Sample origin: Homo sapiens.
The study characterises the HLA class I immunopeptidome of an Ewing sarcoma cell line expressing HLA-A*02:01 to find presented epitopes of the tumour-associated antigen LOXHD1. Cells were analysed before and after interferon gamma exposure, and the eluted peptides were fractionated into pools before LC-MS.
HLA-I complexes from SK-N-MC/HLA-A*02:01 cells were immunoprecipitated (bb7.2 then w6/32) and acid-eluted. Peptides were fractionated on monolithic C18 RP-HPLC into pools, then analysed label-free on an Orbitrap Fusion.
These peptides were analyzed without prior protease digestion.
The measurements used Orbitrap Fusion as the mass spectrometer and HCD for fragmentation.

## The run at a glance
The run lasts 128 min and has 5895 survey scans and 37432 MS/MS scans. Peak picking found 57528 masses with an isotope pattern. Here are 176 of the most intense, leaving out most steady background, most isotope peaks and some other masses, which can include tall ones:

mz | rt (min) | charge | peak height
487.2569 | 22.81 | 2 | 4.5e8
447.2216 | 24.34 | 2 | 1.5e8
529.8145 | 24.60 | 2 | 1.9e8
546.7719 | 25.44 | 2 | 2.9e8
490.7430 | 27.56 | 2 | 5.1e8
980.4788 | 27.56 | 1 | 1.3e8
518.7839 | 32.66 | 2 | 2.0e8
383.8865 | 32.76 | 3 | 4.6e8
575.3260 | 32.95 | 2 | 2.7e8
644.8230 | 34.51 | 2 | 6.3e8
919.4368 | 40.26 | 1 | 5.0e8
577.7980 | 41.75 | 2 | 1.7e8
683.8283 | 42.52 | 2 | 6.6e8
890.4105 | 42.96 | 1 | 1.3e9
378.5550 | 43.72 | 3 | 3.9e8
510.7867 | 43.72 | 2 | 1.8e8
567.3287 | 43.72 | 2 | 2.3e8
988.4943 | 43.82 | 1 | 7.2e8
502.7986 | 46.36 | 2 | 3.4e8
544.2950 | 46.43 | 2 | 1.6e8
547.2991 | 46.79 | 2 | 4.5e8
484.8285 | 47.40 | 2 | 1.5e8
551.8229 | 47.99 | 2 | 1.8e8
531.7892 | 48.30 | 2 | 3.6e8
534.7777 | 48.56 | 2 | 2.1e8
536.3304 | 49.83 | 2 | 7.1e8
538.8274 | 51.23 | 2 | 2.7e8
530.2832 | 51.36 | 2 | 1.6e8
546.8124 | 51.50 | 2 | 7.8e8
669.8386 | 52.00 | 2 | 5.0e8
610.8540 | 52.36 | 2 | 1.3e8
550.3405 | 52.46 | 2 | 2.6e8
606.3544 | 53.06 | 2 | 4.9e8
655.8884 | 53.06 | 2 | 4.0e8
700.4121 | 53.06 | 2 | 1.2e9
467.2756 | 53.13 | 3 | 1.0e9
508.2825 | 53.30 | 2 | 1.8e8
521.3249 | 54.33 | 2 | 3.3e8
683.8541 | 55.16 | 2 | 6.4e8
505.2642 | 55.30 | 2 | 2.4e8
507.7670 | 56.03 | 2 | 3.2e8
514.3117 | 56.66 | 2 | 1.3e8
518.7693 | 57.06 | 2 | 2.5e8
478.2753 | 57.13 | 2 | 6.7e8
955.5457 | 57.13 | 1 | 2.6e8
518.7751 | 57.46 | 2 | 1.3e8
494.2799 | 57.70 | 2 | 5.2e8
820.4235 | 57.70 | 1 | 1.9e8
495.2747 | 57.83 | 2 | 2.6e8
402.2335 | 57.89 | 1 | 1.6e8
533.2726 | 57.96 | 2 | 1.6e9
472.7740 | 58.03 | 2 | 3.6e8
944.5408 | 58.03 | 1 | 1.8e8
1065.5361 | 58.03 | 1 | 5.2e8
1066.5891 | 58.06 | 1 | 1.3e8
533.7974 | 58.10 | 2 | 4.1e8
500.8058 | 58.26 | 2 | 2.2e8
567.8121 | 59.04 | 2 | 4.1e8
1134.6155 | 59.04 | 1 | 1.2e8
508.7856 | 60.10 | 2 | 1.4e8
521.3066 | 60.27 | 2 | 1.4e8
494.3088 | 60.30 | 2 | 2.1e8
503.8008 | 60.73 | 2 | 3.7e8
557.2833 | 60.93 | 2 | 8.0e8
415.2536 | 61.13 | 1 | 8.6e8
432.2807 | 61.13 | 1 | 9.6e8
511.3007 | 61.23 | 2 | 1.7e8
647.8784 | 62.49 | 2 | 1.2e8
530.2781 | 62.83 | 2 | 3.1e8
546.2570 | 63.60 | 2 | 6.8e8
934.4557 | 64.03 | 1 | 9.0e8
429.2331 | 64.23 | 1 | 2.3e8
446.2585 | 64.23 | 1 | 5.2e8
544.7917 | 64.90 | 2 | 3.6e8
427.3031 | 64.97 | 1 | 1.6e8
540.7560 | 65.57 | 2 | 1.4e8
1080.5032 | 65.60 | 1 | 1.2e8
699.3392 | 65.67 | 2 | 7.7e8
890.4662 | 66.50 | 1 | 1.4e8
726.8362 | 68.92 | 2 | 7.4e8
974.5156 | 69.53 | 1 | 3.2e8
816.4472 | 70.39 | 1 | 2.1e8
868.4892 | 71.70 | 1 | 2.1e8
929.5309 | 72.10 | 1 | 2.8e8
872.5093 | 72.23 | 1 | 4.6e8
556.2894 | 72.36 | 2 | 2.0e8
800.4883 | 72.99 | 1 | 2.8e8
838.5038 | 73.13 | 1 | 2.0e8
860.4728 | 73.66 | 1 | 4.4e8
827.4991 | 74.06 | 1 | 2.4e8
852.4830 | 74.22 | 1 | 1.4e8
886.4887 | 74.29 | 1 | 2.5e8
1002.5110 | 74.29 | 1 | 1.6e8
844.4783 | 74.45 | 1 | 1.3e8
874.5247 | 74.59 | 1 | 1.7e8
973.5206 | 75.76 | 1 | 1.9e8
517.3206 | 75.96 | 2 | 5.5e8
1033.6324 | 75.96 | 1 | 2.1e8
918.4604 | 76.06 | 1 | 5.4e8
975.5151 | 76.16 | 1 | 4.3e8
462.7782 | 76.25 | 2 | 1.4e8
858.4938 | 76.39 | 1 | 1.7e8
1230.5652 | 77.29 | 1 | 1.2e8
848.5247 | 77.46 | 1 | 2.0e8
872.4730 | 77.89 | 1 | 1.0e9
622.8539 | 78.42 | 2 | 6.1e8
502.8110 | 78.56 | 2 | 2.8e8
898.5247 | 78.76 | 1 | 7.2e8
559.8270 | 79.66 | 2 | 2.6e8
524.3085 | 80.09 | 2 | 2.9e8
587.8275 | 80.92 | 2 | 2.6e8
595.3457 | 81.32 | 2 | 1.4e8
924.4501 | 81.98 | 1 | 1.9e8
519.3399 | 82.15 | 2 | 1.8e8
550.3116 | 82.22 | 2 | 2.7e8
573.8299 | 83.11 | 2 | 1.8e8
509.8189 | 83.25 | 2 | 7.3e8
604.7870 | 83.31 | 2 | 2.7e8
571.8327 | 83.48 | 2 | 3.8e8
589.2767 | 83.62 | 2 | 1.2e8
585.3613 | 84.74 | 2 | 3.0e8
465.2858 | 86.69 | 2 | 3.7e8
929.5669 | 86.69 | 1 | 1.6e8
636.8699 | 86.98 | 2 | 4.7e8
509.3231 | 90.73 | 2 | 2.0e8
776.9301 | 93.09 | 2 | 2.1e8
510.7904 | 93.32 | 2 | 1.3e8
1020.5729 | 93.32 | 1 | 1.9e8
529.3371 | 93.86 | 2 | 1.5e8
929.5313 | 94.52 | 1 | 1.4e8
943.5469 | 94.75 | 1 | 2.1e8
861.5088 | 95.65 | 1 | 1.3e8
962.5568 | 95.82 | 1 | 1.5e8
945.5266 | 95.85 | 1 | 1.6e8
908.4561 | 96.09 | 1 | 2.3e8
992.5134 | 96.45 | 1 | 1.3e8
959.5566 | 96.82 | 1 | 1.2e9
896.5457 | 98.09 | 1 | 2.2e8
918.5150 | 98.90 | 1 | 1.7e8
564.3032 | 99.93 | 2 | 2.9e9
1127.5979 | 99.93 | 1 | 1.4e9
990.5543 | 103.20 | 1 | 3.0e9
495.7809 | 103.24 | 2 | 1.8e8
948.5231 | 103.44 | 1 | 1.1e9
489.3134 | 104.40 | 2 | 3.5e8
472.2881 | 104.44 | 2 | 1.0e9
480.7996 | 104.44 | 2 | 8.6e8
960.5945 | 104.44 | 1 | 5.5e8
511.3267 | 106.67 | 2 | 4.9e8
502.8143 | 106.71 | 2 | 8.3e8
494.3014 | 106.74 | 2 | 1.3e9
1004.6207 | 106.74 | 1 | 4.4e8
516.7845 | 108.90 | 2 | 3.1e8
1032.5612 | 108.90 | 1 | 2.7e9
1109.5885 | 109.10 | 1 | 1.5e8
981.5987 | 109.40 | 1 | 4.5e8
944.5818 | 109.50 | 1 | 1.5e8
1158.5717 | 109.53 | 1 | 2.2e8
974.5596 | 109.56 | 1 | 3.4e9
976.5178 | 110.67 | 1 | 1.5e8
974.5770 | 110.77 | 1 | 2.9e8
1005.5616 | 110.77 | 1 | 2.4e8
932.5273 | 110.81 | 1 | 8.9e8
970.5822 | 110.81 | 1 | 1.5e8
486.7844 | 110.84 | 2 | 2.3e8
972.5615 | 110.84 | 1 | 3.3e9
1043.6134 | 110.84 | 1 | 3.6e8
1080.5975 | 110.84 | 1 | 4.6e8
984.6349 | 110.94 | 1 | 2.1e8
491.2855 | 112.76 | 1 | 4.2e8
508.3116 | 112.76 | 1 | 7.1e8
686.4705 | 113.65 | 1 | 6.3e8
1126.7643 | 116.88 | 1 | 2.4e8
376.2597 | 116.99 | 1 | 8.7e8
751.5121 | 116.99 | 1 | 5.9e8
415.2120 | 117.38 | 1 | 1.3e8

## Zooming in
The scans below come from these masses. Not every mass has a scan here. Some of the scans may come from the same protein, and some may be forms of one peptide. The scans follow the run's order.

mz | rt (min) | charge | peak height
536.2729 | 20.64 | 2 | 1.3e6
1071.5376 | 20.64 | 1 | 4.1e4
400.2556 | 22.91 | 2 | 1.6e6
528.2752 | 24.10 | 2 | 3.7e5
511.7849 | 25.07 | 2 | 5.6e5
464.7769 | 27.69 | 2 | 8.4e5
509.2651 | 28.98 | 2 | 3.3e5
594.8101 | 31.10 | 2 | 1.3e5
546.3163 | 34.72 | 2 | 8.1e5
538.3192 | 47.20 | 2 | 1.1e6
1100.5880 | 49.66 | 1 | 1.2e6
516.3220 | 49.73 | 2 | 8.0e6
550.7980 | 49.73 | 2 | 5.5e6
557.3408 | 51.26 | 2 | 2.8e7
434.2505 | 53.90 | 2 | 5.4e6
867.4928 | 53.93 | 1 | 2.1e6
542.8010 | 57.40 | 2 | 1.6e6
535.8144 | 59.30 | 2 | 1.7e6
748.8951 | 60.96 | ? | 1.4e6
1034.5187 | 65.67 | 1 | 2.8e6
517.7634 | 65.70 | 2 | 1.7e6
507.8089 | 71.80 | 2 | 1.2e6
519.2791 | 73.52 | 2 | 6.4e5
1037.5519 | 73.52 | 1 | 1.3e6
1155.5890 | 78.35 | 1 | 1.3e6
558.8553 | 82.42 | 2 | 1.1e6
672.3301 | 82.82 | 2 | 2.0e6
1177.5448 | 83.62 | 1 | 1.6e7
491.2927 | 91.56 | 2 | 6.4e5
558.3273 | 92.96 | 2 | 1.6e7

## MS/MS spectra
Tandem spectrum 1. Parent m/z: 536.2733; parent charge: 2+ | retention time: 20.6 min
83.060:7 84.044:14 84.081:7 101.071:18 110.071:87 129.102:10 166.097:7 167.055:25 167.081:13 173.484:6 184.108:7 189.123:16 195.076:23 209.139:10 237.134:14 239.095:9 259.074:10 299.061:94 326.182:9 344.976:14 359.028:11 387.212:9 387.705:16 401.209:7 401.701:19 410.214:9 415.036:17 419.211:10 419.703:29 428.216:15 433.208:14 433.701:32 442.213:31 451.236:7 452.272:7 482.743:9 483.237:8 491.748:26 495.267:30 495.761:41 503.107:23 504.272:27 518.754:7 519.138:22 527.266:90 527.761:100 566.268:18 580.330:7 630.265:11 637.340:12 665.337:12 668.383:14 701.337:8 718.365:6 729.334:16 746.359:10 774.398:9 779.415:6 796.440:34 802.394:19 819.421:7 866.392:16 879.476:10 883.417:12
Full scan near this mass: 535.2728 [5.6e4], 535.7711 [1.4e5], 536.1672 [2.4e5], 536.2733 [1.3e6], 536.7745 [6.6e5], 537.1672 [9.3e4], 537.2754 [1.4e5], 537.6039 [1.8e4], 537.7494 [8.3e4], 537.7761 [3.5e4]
First choice: QM[Oxidation]QSRVHVA - very strong
Protein: Focadhesin (FOCAD, Q5VW36)
Assignments: 84.044 = immonium Q-NH3, 101.071 = a1, 110.071 = immonium H, 189.123 = y2, 209.139 = int. VH-CO, 237.134 = int. VH, 259.074 = b2-NH3, 326.182 = y3, 433.208 = b7-H2O++, 433.701 = b7-NH3++, 442.213 = b7++, 482.743 = b8-H2O++, 483.237 = b8-NH3++, 491.748 = b8++, 504.272 = p-CH4SO++, 527.266 = p-H2O++, 527.761 = p-NH3++, 630.265 = b5-NH3, 668.383 = y6, 718.365 = a6, 729.334 = b6-NH3, 746.359 = b6, 779.415 = y7-NH3, 796.440 = y7, 819.421 = b7-CH4SO, 866.392 = b7-NH3, 879.476 = y8-CH4SO, 883.417 = b7

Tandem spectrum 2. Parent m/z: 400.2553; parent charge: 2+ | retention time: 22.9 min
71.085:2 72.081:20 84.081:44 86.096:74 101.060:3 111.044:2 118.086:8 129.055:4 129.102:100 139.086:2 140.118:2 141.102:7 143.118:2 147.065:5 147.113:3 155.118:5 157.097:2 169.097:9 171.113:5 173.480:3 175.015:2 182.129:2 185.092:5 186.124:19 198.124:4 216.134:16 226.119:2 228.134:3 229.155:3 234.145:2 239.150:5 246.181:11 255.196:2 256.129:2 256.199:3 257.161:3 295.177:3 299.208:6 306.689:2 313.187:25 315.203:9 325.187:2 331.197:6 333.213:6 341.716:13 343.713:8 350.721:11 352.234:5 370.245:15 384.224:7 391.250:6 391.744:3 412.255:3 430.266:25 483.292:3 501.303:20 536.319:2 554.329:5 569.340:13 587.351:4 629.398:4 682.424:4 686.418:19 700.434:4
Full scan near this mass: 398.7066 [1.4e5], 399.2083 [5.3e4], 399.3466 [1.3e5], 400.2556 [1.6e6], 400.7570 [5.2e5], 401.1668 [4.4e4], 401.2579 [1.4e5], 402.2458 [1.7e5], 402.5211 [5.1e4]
First choice: LGKAPSKV - very strong
Protein: Charged multivesicular body protein 3 (CHMP3, Q9Y3E7)
Assignments: 72.081 = immonium V, 84.081 = immonium K-NH3, 86.096 = immonium L/I, 118.086 = y1, 141.102 = int. AP-CO, 143.118 = a2, 157.097 = int. PS-CO, 169.097 = int. AP, 171.113 = b2, 185.092 = int. PS, 186.124 = int. GK, 198.124 = int. SK-H2O, 216.134 = int. SK, 229.155 = y2-NH3, 246.181 = y2, 256.129 = int. APS, 257.161 = int. GKA, 295.177 = int. PSK-H2O, 299.208 = b3, 306.689 = y6-NH3++, 313.187 = int. PSK, 315.203 = y6++, 333.213 = y3, 341.716 = b7++, 343.713 = y7++, 352.234 = b4-H2O, 370.245 = b4, 384.224 = int. KAPS, 391.250 = p-H2O++, 391.744 = p-NH3++, 412.255 = y4-H2O, 430.266 = y4, 483.292 = y5-H2O, 501.303 = y5, 536.319 = b6-H2O, 554.329 = b6, 629.398 = y6, 682.424 = b7, 686.418 = y7

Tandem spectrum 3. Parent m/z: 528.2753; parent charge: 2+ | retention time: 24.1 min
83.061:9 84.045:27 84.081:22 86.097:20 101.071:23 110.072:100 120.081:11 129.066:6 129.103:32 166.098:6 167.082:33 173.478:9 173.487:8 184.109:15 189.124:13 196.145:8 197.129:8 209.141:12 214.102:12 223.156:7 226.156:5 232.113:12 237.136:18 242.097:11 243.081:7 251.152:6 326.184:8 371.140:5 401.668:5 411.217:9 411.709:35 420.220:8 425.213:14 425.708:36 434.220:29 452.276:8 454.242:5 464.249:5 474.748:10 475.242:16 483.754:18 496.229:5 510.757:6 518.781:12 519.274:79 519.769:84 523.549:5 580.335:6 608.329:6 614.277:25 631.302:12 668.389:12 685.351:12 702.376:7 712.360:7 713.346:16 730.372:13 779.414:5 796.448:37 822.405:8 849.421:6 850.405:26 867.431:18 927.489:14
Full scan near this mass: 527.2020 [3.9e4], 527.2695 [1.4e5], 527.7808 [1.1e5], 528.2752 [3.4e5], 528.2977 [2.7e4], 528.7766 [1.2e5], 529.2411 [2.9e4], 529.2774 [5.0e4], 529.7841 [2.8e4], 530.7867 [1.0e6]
Compared with scan 1, this peptide measures about 16.00 Da lighter. Recurring here: scan 1's y2, y3, y6 and y7. Moved by the same mass, divided by the ion's charge: that scan's b6 to 730.372, b7 to 867.431, b7++ to 434.220, b8++ to 483.754.
First choice: QMQSRVHVA - very strong
Protein: Focadhesin (FOCAD, Q5VW36)
Assignments: 84.045 = immonium Q-NH3, 101.071 = a1, 110.072 = immonium H, 189.124 = y2, 209.141 = int. VH-CO, 232.113 = a2, 237.136 = int. VH, 242.097 = b2-H2O, 243.081 = b2-NH3, 326.184 = y3, 371.140 = b3-NH3, 425.213 = b7-H2O++, 425.708 = b7-NH3++, 434.220 = b7++, 464.249 = y8++, 474.748 = b8-H2O++, 475.242 = b8-NH3++, 483.754 = b8++, 519.274 = p-H2O++, 519.769 = p-NH3++, 614.277 = b5-NH3, 631.302 = b5, 668.389 = y6, 702.376 = a6, 712.360 = b6-H2O, 713.346 = b6-NH3, 730.372 = b6, 796.448 = y7, 849.421 = b7-H2O, 850.405 = b7-NH3, 867.431 = b7, 927.489 = y8

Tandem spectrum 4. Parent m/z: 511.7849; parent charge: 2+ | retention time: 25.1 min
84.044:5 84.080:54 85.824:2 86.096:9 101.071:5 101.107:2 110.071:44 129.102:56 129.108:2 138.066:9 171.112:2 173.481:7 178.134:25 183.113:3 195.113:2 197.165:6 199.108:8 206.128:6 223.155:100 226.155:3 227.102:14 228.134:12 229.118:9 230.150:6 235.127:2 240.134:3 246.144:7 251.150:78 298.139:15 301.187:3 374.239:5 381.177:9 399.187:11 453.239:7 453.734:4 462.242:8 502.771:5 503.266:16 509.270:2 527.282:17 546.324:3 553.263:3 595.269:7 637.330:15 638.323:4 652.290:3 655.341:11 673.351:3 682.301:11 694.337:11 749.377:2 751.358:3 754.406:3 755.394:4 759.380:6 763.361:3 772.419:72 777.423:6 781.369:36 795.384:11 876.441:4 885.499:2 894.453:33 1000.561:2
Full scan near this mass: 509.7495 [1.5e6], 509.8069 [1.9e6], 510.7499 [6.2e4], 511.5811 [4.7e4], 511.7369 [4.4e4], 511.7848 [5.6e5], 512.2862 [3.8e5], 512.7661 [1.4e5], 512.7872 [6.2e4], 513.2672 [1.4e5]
First choice: HIPEATKQV - very strong
Protein: tRNA (uracil-5-)-methyltransferase homolog A (TRMT2A, Q8IZ69)
Assignments: 84.044 = immonium E-H2O, 84.080 = immonium K-NH3, 86.096 = immonium L/I, 101.071 = immonium Q, 101.107 = immonium K, 110.071 = immonium H, 199.108 = int. PE-CO, 223.155 = a2, 227.102 = int. PE, 228.134 = y2-H2O, 229.118 = y2-NH3, 230.150 = int. TK, 246.144 = y2, 251.150 = b2, 298.139 = int. PEA, 301.187 = int. ATK, 374.239 = y3, 399.187 = int. PEAT, 503.266 = p-NH3++, 527.282 = int. PEATK, 546.324 = y5, 655.341 = int. PEATKQ, 754.406 = y7-H2O, 755.394 = y7-NH3, 772.419 = y7, 777.423 = b7, 885.499 = y8

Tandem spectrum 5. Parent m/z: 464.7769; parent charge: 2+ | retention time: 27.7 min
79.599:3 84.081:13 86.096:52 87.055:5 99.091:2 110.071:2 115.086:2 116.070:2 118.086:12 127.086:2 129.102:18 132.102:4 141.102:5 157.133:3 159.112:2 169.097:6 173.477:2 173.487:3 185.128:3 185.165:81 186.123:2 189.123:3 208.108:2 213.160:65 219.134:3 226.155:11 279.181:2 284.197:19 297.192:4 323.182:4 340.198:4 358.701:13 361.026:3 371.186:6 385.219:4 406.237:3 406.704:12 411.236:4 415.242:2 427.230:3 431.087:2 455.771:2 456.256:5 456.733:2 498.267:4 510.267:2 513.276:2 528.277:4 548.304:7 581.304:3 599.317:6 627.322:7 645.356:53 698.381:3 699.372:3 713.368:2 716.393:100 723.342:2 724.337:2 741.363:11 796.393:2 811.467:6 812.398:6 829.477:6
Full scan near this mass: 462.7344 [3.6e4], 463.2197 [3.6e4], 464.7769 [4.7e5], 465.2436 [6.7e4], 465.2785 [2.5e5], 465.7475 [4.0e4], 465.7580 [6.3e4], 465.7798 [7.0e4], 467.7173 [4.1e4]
First choice: VIAPKNSTV - very strong
Protein: TOM1-like protein 1 (TOM1L1, O75674)
Assignments: 84.081 = immonium K-NH3, 86.096 = immonium L/I, 87.055 = immonium N, 118.086 = y1, 141.102 = int. AP-CO, 157.133 = int. IA-CO, 169.097 = int. AP, 185.128 = int. IA, 185.165 = a2, 213.160 = b2, 219.134 = y2, 226.155 = int. PK, 284.197 = b3, 297.192 = int. APK, 323.182 = y6++, 340.198 = int. PKN, 358.701 = y7++, 406.237 = b8++, 411.236 = int. APKN, 415.242 = y8++, 427.230 = int. PKNS, 455.771 = p-H2O++, 528.277 = int. PKNST, 548.304 = y5, 645.356 = y6, 698.381 = y7-H2O, 699.372 = y7-NH3, 716.393 = y7, 811.467 = b8, 829.477 = y8

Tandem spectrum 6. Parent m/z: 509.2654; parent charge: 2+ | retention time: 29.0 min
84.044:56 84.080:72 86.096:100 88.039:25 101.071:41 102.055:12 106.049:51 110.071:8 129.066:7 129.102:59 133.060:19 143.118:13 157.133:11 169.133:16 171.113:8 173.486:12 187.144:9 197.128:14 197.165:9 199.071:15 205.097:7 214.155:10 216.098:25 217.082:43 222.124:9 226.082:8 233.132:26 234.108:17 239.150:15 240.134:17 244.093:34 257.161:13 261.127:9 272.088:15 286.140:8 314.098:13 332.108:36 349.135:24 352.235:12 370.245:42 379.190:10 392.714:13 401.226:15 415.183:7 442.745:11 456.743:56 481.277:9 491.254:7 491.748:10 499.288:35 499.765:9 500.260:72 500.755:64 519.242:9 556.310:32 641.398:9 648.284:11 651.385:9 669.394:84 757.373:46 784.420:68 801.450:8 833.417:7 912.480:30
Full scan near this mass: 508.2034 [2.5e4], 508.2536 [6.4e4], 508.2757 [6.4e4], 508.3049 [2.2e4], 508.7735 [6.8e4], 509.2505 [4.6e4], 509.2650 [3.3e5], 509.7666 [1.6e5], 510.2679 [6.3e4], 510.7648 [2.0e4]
First choice: KQIEGLDQS - very strong
Protein: Kinase D-interacting substrate of 220 kDa (KIDINS220, Q9ULH0)
Assignments: 84.044 = immonium E-H2O, 84.080 = immonium K-NH3, 86.096 = immonium L/I, 88.039 = y1-H2O, 101.071 = immonium Q, 102.055 = immonium E, 106.049 = y1, 143.118 = int. GL-CO, 171.113 = int. GL, 216.098 = y2-H2O, 217.082 = y2-NH3, 234.108 = y2, 239.150 = b2-H2O, 240.134 = b2-NH3, 244.093 = int. DQ, 257.161 = b2, 286.140 = int. GLD, 332.108 = y3-NH3, 349.135 = y3, 352.235 = b3-H2O, 370.245 = b3, 392.714 = b7++, 415.183 = int. EGLD, 456.743 = b8++, 481.277 = b4-H2O, 499.288 = b4, 500.260 = p-H2O++, 500.755 = p-NH3++, 519.242 = y5, 556.310 = b5, 641.398 = a6, 648.284 = y6, 651.385 = b6-H2O, 669.394 = b6, 784.420 = b7, 912.480 = b8

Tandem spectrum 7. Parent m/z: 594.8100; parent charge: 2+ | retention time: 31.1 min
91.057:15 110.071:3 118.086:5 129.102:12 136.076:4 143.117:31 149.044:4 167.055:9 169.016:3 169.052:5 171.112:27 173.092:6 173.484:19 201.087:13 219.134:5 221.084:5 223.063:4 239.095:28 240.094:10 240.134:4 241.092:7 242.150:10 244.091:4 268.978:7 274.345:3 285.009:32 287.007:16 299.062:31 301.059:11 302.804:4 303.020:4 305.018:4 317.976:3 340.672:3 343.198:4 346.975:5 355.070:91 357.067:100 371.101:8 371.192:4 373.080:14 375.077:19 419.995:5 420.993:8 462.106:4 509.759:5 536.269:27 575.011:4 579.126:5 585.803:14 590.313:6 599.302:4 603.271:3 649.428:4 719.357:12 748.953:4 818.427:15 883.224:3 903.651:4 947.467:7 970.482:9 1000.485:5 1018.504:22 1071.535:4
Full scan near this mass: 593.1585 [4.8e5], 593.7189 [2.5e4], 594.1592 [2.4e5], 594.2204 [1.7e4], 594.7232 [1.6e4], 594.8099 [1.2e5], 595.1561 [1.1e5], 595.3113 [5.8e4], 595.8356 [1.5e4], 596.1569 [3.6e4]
First choice: AVAEVEKNETV - very strong
Protein: Zinc finger protein 638 (ZNF638, Q14966)
Assignments: 118.086 = y1, 143.117 = a2, 171.112 = b2, 219.134 = y2, 242.150 = b3, 343.198 = a4, 371.192 = b4, 509.759 = y9++, 536.269 = b10++, 585.803 = p-H2O++, 590.313 = y5, 599.302 = b6, 719.357 = y6, 818.427 = y7, 947.467 = y8, 970.482 = b9, 1000.485 = y9-H2O, 1018.504 = y9, 1071.535 = b10

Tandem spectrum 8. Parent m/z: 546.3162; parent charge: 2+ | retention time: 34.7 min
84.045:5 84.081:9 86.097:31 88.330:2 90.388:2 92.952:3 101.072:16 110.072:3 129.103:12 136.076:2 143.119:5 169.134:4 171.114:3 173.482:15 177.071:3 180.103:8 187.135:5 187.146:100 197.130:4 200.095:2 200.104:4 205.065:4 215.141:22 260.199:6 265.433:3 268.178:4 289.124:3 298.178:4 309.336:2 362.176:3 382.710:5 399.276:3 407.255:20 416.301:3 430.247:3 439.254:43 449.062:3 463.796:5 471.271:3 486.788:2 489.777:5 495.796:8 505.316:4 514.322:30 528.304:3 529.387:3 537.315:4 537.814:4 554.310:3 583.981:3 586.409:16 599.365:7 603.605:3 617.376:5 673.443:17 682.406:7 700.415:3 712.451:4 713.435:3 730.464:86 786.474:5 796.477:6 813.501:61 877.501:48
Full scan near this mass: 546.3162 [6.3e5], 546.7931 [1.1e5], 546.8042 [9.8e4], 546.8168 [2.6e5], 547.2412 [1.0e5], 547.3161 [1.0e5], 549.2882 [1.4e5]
First choice: TLM[Oxidation]GSGLRKL - very strong
Protein: Mitochondrial potassium channel ATP-binding subunit (ABCB8, Q9NUT2)
Assignments: 84.081 = immonium K-NH3, 86.097 = immonium L/I, 143.119 = int. GL-CO, 171.114 = int. GL, 177.071 = int. M[Oxidation]G-CO, 187.146 = a2, 197.130 = b2-H2O, 205.065 = int. M[Oxidation]G, 215.141 = b2, 260.199 = y2, 298.178 = b3-CH4SO, 362.176 = b3, 399.276 = y3-NH3, 407.255 = y8-CH4SO++, 416.301 = y3, 430.247 = y8-H2O++, 439.254 = y8++, 463.796 = y9-CH4SO++, 486.788 = y9-H2O++, 495.796 = y9++, 514.322 = p-CH4SO++, 529.387 = y4, 537.315 = p-H2O++, 537.814 = p-H2O++ isotope, 586.409 = y5, 673.443 = y6, 712.451 = y7-H2O, 713.435 = y7-NH3, 730.464 = y7, 813.501 = y8-CH4SO, 877.501 = y8

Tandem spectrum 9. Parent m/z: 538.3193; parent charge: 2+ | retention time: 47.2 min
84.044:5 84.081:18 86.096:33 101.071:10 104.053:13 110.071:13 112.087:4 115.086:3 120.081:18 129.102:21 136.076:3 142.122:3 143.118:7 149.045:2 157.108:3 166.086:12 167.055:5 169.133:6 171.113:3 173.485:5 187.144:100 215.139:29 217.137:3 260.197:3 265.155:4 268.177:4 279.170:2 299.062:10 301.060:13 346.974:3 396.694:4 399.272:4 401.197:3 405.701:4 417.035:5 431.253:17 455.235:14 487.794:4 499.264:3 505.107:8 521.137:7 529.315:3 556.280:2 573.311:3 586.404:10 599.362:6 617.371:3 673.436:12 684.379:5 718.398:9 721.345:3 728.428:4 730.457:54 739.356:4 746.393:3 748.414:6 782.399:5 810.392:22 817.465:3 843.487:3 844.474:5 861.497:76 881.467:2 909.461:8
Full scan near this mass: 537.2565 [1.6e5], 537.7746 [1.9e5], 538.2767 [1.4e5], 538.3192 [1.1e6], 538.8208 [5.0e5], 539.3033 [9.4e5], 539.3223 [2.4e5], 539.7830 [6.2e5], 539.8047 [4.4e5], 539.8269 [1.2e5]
Compared with scan 8, this peptide measures about 15.99 Da lighter. The peaks in common include that scan's b2, y2, y5, y6 and y7. Shifted by that mass, divided by the ion's charge: that scan's y8 to 861.497, y8++ to 431.253, y9++ to 487.794.
First choice: TLMGSGLRKL - very strong
Protein: Mitochondrial potassium channel ATP-binding subunit (ABCB8, Q9NUT2)
Assignments: 84.081 = immonium K-NH3, 86.096 = immonium L/I, 104.053 = immonium M, 112.087 = immonium R-NH3, 143.118 = int. GL-CO, 171.113 = int. GL, 187.144 = a2, 215.139 = b2, 260.197 = y2, 399.272 = y3-NH3, 431.253 = y8++, 487.794 = y9++, 529.315 = p-H2O++, 586.404 = y5, 673.436 = y6, 730.457 = y7, 843.487 = y8-H2O, 844.474 = y8-NH3, 861.497 = y8

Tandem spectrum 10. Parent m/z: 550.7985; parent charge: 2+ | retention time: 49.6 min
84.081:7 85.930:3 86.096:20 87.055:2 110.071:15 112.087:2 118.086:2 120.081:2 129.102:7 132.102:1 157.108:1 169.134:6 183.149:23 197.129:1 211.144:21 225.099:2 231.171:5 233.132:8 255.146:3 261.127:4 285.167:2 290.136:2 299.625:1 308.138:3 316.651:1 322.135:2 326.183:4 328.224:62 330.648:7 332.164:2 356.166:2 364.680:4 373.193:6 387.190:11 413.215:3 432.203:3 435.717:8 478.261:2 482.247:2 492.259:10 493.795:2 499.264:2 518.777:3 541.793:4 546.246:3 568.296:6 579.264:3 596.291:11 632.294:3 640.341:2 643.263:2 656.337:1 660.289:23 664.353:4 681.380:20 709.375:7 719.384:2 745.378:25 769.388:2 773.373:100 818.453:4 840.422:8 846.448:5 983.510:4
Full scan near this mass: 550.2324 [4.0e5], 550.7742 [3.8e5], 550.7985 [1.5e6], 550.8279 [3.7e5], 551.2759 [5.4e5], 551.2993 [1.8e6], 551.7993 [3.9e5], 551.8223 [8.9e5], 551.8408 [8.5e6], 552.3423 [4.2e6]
First choice: RQM[Oxidation]NNIPLV - very strong
Protein: Kelch repeat and BTB domain-containing protein 6 (KBTBD6, Q86V97)
Assignments: 86.096 = immonium L/I, 87.055 = immonium N, 112.087 = immonium R-NH3, 118.086 = y1, 183.149 = int. IP-CO, 211.144 = int. IP, 231.171 = y2, 285.167 = b2, 322.135 = b5-NH3++, 328.224 = y3, 330.648 = b5++, 387.190 = b6++, 432.203 = b3, 435.717 = b7++, 482.247 = b4-CH4SO, 492.259 = b8++, 541.793 = p-H2O++, 546.246 = b4, 596.291 = b5-CH4SO, 632.294 = a5, 643.263 = b5-NH3, 660.289 = b5, 709.375 = b6-CH4SO, 745.378 = a6, 773.373 = b6, 983.510 = b8
Probably co-isolated: M[Oxidation]LAENISHGL, charge 2, m/z 550.77; its peaks: 132.102 = y1, 261.127 = b2, 326.183 = y3, 332.164 = b3, 413.215 = y4, 640.341 = y6, 769.388 = y7, 840.422 = y8

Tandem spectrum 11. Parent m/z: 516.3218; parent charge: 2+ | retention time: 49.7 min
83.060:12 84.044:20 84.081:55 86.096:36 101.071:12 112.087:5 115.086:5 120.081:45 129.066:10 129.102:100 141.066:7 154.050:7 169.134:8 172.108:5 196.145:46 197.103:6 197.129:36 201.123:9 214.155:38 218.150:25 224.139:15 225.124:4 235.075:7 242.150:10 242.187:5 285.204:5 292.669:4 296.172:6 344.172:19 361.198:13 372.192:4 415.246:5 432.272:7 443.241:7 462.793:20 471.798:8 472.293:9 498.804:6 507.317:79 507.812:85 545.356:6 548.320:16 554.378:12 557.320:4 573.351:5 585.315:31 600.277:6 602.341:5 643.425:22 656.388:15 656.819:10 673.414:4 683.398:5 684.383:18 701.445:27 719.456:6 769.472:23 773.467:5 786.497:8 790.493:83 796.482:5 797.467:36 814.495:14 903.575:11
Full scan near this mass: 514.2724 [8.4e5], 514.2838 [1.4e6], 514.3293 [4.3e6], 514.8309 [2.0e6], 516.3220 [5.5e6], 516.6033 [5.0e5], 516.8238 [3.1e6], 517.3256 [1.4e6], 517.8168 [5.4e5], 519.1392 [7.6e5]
First choice: QLFGRVIKA - very strong
Protein: Zinc finger CCHC-type and RNA-binding motif-containing protein 1 (ZCRB1, Q8TBF4)
Assignments: 84.044 = immonium Q-NH3, 84.081 = immonium K-NH3, 86.096 = immonium L/I, 101.071 = a1, 112.087 = immonium R-NH3, 120.081 = immonium F, 201.123 = y2-NH3, 214.155 = a2, 218.150 = y2, 224.139 = b2-H2O, 225.124 = b2-NH3, 242.150 = b2, 242.187 = int. IK, 292.669 = b5-H2O++, 361.198 = int. FGR, 372.192 = b3-NH3, 462.793 = b8-H2O++, 471.798 = b8++, 507.317 = p-H2O++, 507.812 = p-NH3++, 585.315 = b5-NH3, 602.341 = b5, 643.425 = y6, 683.398 = b6-H2O, 684.383 = b6-NH3, 773.467 = y7-NH3, 786.497 = a7, 790.493 = y7, 796.482 = b7-H2O, 797.467 = b7-NH3, 814.495 = b7, 903.575 = y8

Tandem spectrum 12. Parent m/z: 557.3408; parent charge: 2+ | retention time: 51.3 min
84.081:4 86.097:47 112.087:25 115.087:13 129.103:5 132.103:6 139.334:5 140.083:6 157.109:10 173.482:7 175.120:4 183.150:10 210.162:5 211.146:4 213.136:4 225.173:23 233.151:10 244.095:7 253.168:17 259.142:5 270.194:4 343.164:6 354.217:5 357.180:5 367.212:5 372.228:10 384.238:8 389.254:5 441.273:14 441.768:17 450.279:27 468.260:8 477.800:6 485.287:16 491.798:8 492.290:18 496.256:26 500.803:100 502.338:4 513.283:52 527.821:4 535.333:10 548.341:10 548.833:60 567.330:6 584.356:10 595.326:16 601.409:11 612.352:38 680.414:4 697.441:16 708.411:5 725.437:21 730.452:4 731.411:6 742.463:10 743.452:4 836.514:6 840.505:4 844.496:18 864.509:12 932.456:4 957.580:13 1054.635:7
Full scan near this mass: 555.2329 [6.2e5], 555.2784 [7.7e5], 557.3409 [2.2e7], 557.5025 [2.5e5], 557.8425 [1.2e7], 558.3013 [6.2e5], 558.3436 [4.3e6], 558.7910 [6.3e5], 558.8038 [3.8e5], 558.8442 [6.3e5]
First choice: RLNEVIRTL - very strong
Protein: Focadhesin (FOCAD, Q5VW36)
Assignments: 86.097 = immonium L/I, 112.087 = immonium R-NH3, 132.103 = y1, 233.151 = y2, 244.095 = int. NE, 253.168 = b2-NH3, 270.194 = b2, 343.164 = int. NEV, 354.217 = b6-H2O++, 357.180 = int. LNE, 367.212 = b3-NH3, 372.228 = y3-NH3, 384.238 = b3, 389.254 = y3, 441.273 = b7++, 485.287 = a4, 491.798 = b8++, 496.256 = b4-NH3, 502.338 = y4, 513.283 = b4, 548.341 = p-H2O++, 548.833 = p-NH3++, 584.356 = a5, 595.326 = b5-NH3, 601.409 = y5, 612.352 = b5, 697.441 = a6, 708.411 = b6-NH3, 725.437 = b6, 730.452 = y6, 844.496 = y7, 864.509 = b7-NH3, 957.580 = y8

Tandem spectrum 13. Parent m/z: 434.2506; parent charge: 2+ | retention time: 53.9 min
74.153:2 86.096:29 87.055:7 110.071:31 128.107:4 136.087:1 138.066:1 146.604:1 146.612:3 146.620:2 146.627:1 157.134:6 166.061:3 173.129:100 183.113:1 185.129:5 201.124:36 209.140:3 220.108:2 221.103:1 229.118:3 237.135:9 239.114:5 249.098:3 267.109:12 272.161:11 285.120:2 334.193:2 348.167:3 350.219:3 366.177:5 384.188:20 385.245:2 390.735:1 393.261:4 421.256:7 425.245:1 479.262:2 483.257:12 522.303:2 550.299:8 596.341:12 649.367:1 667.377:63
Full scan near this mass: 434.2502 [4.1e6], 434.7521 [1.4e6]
First choice: SLALVHEV - very strong
Protein: Focadhesin (FOCAD, Q5VW36)
Assignments: 86.096 = immonium L/I, 110.071 = immonium H, 157.134 = int. LA-CO, 173.129 = a2, 183.113 = b2-H2O, 185.129 = int. LA, 201.124 = b2, 209.140 = int. VH-CO, 229.118 = y2-H2O, 237.135 = int. VH, 239.114 = int. HE-CO, 249.098 = int. HE-H2O, 267.109 = int. HE, 272.161 = b3, 334.193 = y6++, 350.219 = int. LVH, 366.177 = y3-H2O, 384.188 = y3, 385.245 = b4, 390.735 = y7++, 421.256 = int. ALVH, 425.245 = p-H2O++, 479.262 = int. LVHE, 483.257 = y4, 596.341 = y5, 649.367 = y6-H2O, 667.377 = y6

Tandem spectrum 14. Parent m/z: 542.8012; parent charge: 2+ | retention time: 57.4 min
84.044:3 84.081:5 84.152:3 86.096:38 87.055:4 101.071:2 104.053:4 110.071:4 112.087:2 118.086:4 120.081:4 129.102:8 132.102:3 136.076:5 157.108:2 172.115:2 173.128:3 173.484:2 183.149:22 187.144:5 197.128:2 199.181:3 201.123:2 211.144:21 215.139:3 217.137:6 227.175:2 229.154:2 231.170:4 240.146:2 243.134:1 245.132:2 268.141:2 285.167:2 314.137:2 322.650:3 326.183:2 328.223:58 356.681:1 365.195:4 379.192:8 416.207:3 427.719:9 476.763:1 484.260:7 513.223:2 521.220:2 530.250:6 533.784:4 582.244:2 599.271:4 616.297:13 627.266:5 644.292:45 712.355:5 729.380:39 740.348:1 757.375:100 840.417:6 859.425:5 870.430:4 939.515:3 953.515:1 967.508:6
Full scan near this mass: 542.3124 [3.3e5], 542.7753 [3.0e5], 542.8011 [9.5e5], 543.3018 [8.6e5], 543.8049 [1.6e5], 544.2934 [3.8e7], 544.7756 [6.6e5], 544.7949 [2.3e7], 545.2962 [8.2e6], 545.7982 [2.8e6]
Compared with scan 10, the neutral mass is about 15.99 Da lighter. Recurring here: that scan's b2, y1, y2 and y3. Shifted by that mass, divided by the ion's charge: that scan's b3 to 416.207, b4 to 530.250, b5 to 644.292, b5++ to 322.650, b6 to 757.375.
First choice: RQMNNIPLV - very strong
Protein: Kelch repeat and BTB domain-containing protein 6 (KBTBD6, Q86V97)
Assignments: 84.044 = immonium Q-NH3, 86.096 = immonium L/I, 87.055 = immonium N, 101.071 = immonium Q, 104.053 = immonium M, 112.087 = immonium R-NH3, 118.086 = y1, 183.149 = int. IP-CO, 211.144 = int. IP, 231.170 = y2, 268.141 = b2-NH3, 285.167 = b2, 314.137 = b5-NH3++, 322.650 = b5++, 328.223 = y3, 379.192 = b6++, 416.207 = b3, 427.719 = b7++, 484.260 = b8++, 513.223 = b4-NH3, 530.250 = b4, 616.297 = a5, 627.266 = b5-NH3, 644.292 = b5, 729.380 = a6, 740.348 = b6-NH3, 757.375 = b6, 939.515 = a8, 967.508 = b8

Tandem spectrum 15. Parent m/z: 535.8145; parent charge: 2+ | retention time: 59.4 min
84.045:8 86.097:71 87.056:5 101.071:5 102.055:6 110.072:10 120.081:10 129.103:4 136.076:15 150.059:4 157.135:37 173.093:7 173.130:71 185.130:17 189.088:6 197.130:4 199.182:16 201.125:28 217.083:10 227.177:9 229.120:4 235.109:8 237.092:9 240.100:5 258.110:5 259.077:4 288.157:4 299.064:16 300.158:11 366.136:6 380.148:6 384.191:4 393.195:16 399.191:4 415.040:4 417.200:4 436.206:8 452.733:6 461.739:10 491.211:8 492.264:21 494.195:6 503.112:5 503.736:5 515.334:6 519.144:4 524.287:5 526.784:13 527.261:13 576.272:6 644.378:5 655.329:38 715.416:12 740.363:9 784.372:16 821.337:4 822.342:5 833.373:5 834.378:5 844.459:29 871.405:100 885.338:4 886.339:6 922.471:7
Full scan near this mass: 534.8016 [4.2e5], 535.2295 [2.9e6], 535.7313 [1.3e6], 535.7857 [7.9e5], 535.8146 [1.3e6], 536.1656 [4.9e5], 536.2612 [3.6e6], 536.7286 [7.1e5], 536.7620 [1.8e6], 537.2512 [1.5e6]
First choice: LLEAEVRQL - very strong
Protein: Exocyst complex component 6B (EXOC6B, Q9Y2D4)
Assignments: 84.045 = immonium E-H2O, 86.097 = immonium L/I, 101.071 = immonium Q, 102.055 = immonium E, 199.182 = a2, 227.177 = b2, 515.334 = y4, 644.378 = y5, 715.416 = y6, 844.459 = y7
Probably co-isolated: SLSEYVSRM, charge 2, m/z 536.26; its peaks: 150.059 = y1, 201.125 = b2, 288.157 = b3, 393.195 = y3, 417.200 = b4, 492.264 = y4, 655.329 = y5, 784.372 = y6, 871.405 = y7, 922.471 = b8

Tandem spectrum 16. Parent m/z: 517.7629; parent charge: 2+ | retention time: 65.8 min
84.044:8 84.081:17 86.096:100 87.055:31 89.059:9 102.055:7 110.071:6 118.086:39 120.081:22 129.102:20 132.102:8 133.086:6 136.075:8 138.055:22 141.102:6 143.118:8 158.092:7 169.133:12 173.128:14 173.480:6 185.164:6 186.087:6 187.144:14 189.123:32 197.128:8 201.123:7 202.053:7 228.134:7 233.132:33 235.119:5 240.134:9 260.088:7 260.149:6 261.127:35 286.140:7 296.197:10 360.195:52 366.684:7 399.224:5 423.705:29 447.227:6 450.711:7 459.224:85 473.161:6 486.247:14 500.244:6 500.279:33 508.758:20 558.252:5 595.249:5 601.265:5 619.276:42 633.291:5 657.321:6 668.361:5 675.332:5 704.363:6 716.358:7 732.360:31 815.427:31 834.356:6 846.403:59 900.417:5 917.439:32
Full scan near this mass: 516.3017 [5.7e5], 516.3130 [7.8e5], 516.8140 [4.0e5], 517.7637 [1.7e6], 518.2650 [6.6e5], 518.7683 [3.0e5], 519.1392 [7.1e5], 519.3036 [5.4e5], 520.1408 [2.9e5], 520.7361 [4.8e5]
First choice: M[Oxidation]LVSGDLNAV - very strong
Protein: Importin-9 (IPO9, Q96P70)
Assignments: 86.096 = immonium L/I, 87.055 = immonium N, 118.086 = y1, 158.092 = int. NA-CO, 186.087 = int. NA, 189.123 = y2, 197.128 = b2-CH4SO, 228.134 = int. LN, 233.132 = a2, 260.088 = int. SGD, 261.127 = b2, 286.140 = y3-NH3, 296.197 = b3-CH4SO, 360.195 = b3, 399.224 = y4-NH3, 447.227 = b4, 508.758 = p-H2O++, 601.265 = b6-H2O, 619.276 = b6, 657.321 = y7-H2O, 668.361 = b7-CH4SO, 675.332 = y7, 704.363 = a7, 732.360 = b7, 846.403 = b8, 900.417 = b9-NH3, 917.439 = b9

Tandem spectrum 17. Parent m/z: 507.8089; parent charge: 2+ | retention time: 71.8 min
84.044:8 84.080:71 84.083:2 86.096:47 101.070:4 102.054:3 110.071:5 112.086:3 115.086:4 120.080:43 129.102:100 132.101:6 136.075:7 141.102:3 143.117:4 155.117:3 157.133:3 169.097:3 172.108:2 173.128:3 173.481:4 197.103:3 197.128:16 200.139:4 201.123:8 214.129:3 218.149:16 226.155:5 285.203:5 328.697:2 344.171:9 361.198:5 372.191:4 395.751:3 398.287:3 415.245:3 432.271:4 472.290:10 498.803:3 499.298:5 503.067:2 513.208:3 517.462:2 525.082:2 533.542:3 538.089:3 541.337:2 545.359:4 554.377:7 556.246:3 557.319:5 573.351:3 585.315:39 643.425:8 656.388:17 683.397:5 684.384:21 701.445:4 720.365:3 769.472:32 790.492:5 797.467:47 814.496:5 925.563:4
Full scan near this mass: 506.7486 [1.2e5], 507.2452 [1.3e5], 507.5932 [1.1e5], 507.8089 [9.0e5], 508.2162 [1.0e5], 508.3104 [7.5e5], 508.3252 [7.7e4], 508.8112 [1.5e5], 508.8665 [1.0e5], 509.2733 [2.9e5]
Compared with scan 11, the neutral mass is about 17.03 Da lighter. Recurring here: scan 11's y2, y6 and y7. Shifted by that mass: scan 11's b5 to 585.315, b7 to 797.467.
First choice: [Gln->pyro-Glu]-QLFGRVIKA - very strong
Protein: Zinc finger CCHC-type and RNA-binding motif-containing protein 1 (ZCRB1, Q8TBF4)
Assignments: 84.044 = a1, 84.080 = immonium K-NH3, 86.096 = immonium L/I, 101.070 = immonium Q, 112.086 = immonium R-NH3, 120.080 = immonium F, 197.128 = a2, 200.139 = y2-H2O, 201.123 = y2-NH3, 214.129 = int. GR, 218.149 = y2, 361.198 = int. FGR, 372.191 = b3, 395.751 = y7++, 498.803 = p-H2O++, 499.298 = p-NH3++, 557.319 = a5, 585.315 = b5, 643.425 = y6, 656.388 = a6, 684.384 = b6, 769.472 = a7, 790.492 = y7, 797.467 = b7, 925.563 = b8

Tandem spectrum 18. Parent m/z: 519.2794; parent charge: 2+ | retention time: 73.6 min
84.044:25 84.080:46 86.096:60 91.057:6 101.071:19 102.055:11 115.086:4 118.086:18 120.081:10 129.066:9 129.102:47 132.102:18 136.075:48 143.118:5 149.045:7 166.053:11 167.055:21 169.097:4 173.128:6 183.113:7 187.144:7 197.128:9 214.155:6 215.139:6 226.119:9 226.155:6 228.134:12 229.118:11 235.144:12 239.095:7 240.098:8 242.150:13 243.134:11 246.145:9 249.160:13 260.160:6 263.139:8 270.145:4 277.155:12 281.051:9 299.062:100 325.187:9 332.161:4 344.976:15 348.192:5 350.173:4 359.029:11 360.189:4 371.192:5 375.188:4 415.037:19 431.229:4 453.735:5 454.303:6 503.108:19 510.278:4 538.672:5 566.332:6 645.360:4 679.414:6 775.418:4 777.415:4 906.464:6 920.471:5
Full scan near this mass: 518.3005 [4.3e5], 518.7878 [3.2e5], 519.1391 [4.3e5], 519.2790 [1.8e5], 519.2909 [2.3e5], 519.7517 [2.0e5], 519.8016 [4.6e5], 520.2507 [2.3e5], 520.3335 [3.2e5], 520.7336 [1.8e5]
First choice: YVSVTLEQV - strong
Protein: Importin-9 (IPO9, Q96P70)
Assignments: 84.044 = immonium E-H2O, 86.096 = immonium L/I, 101.071 = immonium Q, 102.055 = immonium E, 118.086 = y1, 136.075 = immonium Y, 228.134 = y2-H2O, 229.118 = y2-NH3, 235.144 = a2, 246.145 = y2, 263.139 = b2, 332.161 = b3-H2O, 350.173 = b3, 371.192 = int. LEQ, 375.188 = y3, 431.229 = b4-H2O, 510.278 = p-H2O++, 645.360 = b6-H2O, 775.418 = y7, 920.471 = b8

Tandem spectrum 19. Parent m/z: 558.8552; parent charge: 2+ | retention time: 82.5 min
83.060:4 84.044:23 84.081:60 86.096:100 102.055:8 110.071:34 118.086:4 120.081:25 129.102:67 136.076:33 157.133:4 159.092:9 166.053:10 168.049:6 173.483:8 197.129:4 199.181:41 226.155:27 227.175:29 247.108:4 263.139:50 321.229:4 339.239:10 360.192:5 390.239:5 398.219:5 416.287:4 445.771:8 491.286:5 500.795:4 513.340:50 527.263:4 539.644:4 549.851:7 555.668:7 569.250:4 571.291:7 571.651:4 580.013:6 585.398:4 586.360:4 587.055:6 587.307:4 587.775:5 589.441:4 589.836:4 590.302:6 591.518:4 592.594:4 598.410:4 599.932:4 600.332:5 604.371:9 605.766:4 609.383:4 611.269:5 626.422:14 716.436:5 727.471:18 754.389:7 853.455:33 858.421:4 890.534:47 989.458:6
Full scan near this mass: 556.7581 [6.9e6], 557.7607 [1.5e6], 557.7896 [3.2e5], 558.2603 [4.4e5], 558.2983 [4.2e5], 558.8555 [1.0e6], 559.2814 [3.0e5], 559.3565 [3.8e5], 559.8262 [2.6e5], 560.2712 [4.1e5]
First choice: ILYTLPKLGV - very strong
Protein: Focadhesin (FOCAD, Q5VW36)
Assignments: 84.081 = immonium K-NH3, 86.096 = immonium L/I, 118.086 = y1, 136.076 = immonium Y, 199.181 = a2, 226.155 = int. PK, 227.175 = b2, 339.239 = int. LPK, 390.239 = b3, 416.287 = y4, 445.771 = y8++, 491.286 = b4, 513.340 = y5, 549.851 = p-H2O++, 586.360 = b5-H2O, 604.371 = b5, 626.422 = y6, 727.471 = y7, 890.534 = y8

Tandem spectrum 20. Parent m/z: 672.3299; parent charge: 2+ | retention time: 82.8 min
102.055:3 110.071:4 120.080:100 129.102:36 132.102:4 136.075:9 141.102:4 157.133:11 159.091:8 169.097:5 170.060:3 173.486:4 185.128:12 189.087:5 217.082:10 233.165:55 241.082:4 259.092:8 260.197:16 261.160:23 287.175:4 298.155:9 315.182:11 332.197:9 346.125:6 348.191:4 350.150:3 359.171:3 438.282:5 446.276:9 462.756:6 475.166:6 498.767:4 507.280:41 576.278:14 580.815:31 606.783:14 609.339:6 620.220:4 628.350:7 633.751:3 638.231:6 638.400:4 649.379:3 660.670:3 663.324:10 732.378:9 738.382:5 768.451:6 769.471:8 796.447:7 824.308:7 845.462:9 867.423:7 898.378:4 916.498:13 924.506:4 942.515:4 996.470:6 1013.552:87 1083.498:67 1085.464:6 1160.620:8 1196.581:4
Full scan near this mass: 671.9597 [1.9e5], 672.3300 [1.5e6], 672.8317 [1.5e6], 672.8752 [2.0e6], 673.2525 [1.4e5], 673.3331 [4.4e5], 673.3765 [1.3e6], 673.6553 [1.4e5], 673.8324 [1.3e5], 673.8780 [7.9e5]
First choice: FLSEEEYWKL - very strong
Protein: Cyclin-C (CCNC, P24863)
Assignments: 102.055 = immonium E, 120.080 = immonium F, 132.102 = y1, 136.075 = immonium Y, 159.091 = immonium W, 189.087 = int. SE-CO, 217.082 = int. SE, 233.165 = a2, 241.082 = int. EE-H2O, 259.092 = int. EE, 260.197 = y2, 261.160 = b2, 315.182 = int. WK, 346.125 = int. SEE, 348.191 = b3, 350.150 = int. YW, 446.276 = y3, 475.166 = int. SEEE, 606.783 = b9++, 609.339 = y4, 663.324 = p-H2O++, 738.382 = y5, 867.423 = y6, 898.378 = b7, 996.470 = y7, 1083.498 = y8, 1196.581 = y9

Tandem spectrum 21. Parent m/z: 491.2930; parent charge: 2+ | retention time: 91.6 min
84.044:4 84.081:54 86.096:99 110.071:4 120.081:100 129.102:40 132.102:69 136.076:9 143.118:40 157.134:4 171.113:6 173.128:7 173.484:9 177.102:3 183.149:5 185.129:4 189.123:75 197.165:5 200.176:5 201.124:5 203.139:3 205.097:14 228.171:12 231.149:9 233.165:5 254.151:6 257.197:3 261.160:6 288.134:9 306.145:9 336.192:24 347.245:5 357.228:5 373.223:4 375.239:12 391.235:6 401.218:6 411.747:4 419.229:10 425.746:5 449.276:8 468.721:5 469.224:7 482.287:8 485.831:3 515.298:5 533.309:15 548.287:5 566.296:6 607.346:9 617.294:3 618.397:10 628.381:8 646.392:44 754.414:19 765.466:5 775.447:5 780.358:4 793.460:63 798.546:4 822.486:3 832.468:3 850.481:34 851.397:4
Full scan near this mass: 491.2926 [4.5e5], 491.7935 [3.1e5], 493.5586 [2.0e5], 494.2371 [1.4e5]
First choice: KVFGTLFGL - very strong
Protein: Acyl-coenzyme A diphosphatase FITM2 (FITM2, Q8N6M3)
Assignments: 84.081 = immonium K-NH3, 86.096 = immonium L/I, 120.081 = immonium F, 132.102 = y1, 171.113 = y2-H2O, 177.102 = int. FG-CO, 189.123 = y2, 200.176 = a2, 205.097 = int. FG, 228.171 = b2, 233.165 = int. LF-CO, 261.160 = int. LF, 288.134 = int. FGT-H2O, 306.145 = int. FGT, 336.192 = y3, 347.245 = a3, 357.228 = b3-H2O, 375.239 = b3, 419.229 = int. FGTL, 425.746 = b8++, 449.276 = y4, 482.287 = p-H2O++, 515.298 = b5-H2O, 533.309 = b5, 607.346 = y6, 618.397 = a6, 628.381 = b6-H2O, 646.392 = b6, 754.414 = y7, 765.466 = a7, 775.447 = b7-H2O, 793.460 = b7, 822.486 = a8, 832.468 = b8-H2O, 850.481 = b8

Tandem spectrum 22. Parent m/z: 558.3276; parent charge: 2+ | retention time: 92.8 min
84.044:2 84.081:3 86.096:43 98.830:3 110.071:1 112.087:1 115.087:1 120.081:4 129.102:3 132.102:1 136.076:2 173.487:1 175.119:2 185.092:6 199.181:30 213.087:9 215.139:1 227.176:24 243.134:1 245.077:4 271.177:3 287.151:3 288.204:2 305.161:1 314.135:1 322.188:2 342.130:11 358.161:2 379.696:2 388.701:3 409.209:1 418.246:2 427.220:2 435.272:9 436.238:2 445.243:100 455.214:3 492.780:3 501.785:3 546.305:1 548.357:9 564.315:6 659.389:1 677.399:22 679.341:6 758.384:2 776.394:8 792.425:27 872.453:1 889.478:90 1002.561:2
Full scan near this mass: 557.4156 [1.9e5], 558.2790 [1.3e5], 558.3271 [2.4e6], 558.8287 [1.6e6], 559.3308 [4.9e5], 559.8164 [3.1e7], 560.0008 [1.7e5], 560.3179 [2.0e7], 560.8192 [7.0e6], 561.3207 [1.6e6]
First choice: ILPDEIFRL - very strong
Protein: Protocadherin-11 X-linked (PCDH11X, Q9BZA7) (or a close relative)
Assignments: 84.044 = immonium E-H2O, 86.096 = immonium L/I, 112.087 = immonium R-NH3, 120.081 = immonium F, 132.102 = y1, 185.092 = int. PD-CO, 199.181 = a2, 213.087 = int. PD, 215.139 = int. EI-CO, 227.176 = b2, 243.134 = int. EI, 245.077 = int. DE, 271.177 = y2-NH3, 288.204 = y2, 342.130 = int. PDE, 358.161 = int. DEI, 418.246 = y3-NH3, 435.272 = y3, 436.238 = y7-H2O++, 445.243 = y7++, 455.214 = int. LPDE, 492.780 = b8++, 501.785 = y8++, 546.305 = int. EIFR, 548.357 = y4, 659.389 = y5-H2O, 677.399 = y5, 758.384 = int. PDEIFR, 792.425 = y6, 872.453 = y7-NH3, 889.478 = y7, 1002.561 = y8

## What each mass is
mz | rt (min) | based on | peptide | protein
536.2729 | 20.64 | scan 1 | QM[Oxidation]QSRVHVA | FOCAD
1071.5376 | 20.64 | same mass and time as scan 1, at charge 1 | QM[Oxidation]QSRVHVA | FOCAD
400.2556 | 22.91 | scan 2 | LGKAPSKV | CHMP3
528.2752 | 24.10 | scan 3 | QMQSRVHVA | FOCAD
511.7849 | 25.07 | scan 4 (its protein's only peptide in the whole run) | HIPEATKQV | TRMT2A (rests on one peptide)
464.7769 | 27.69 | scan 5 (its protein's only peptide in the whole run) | VIAPKNSTV | TOM1L1 (rests on one peptide)
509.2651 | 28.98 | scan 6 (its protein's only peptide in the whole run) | KQIEGLDQS | KIDINS220 (rests on one peptide)
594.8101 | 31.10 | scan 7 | AVAEVEKNETV | ZNF638
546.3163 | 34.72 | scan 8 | TLM[Oxidation]GSGLRKL | ABCB8
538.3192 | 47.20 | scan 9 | TLMGSGLRKL | ABCB8
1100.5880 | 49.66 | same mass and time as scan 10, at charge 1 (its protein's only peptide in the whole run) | RQM[Oxidation]NNIPLV | KBTBD6 (rests on one peptide)
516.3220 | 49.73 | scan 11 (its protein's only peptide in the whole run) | QLFGRVIKA | ZCRB1 (rests on one peptide)
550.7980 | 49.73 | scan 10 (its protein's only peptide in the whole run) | RQM[Oxidation]NNIPLV | KBTBD6 (rests on one peptide)
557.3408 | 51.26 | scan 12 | RLNEVIRTL | FOCAD
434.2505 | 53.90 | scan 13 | SLALVHEV | FOCAD
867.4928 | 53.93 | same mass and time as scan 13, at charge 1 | SLALVHEV | FOCAD
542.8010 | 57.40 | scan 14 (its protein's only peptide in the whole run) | RQMNNIPLV | KBTBD6 (rests on one peptide)
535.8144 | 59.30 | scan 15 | LLEAEVRQL | EXOC6B
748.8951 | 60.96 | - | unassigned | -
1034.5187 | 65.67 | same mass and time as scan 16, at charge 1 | M[Oxidation]LVSGDLNAV | IPO9
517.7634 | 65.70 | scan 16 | M[Oxidation]LVSGDLNAV | IPO9
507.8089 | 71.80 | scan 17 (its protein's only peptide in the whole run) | [Gln->pyro-Glu]-QLFGRVIKA | ZCRB1 (rests on one peptide)
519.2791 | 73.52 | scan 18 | YVSVTLEQV | IPO9
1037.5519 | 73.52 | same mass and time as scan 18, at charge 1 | YVSVTLEQV | IPO9
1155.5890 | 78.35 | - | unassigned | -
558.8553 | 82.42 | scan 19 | ILYTLPKLGV | FOCAD
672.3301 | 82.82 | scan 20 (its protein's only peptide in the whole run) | FLSEEEYWKL | CCNC (rests on one peptide)
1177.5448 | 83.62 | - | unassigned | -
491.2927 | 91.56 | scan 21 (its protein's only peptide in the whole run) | KVFGTLFGL | FITM2 (rests on one peptide)
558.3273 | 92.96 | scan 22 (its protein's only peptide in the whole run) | ILPDEIFRL | PCDH11X (or a close relative) (rests on one peptide)

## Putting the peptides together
- Scans 1, 3, 12, 13 and 19: 4 peptides of Focadhesin (FOCAD, Q5VW36). These scans cover residues 509-518, 869-876, 1155-1163 and 1306-1314 of its 1801 residues.
- Scans 16 and 18: 2 peptides of Importin-9 (IPO9, Q96P70). These scans cover residues 154-163 and 720-728 of its 1041 residues.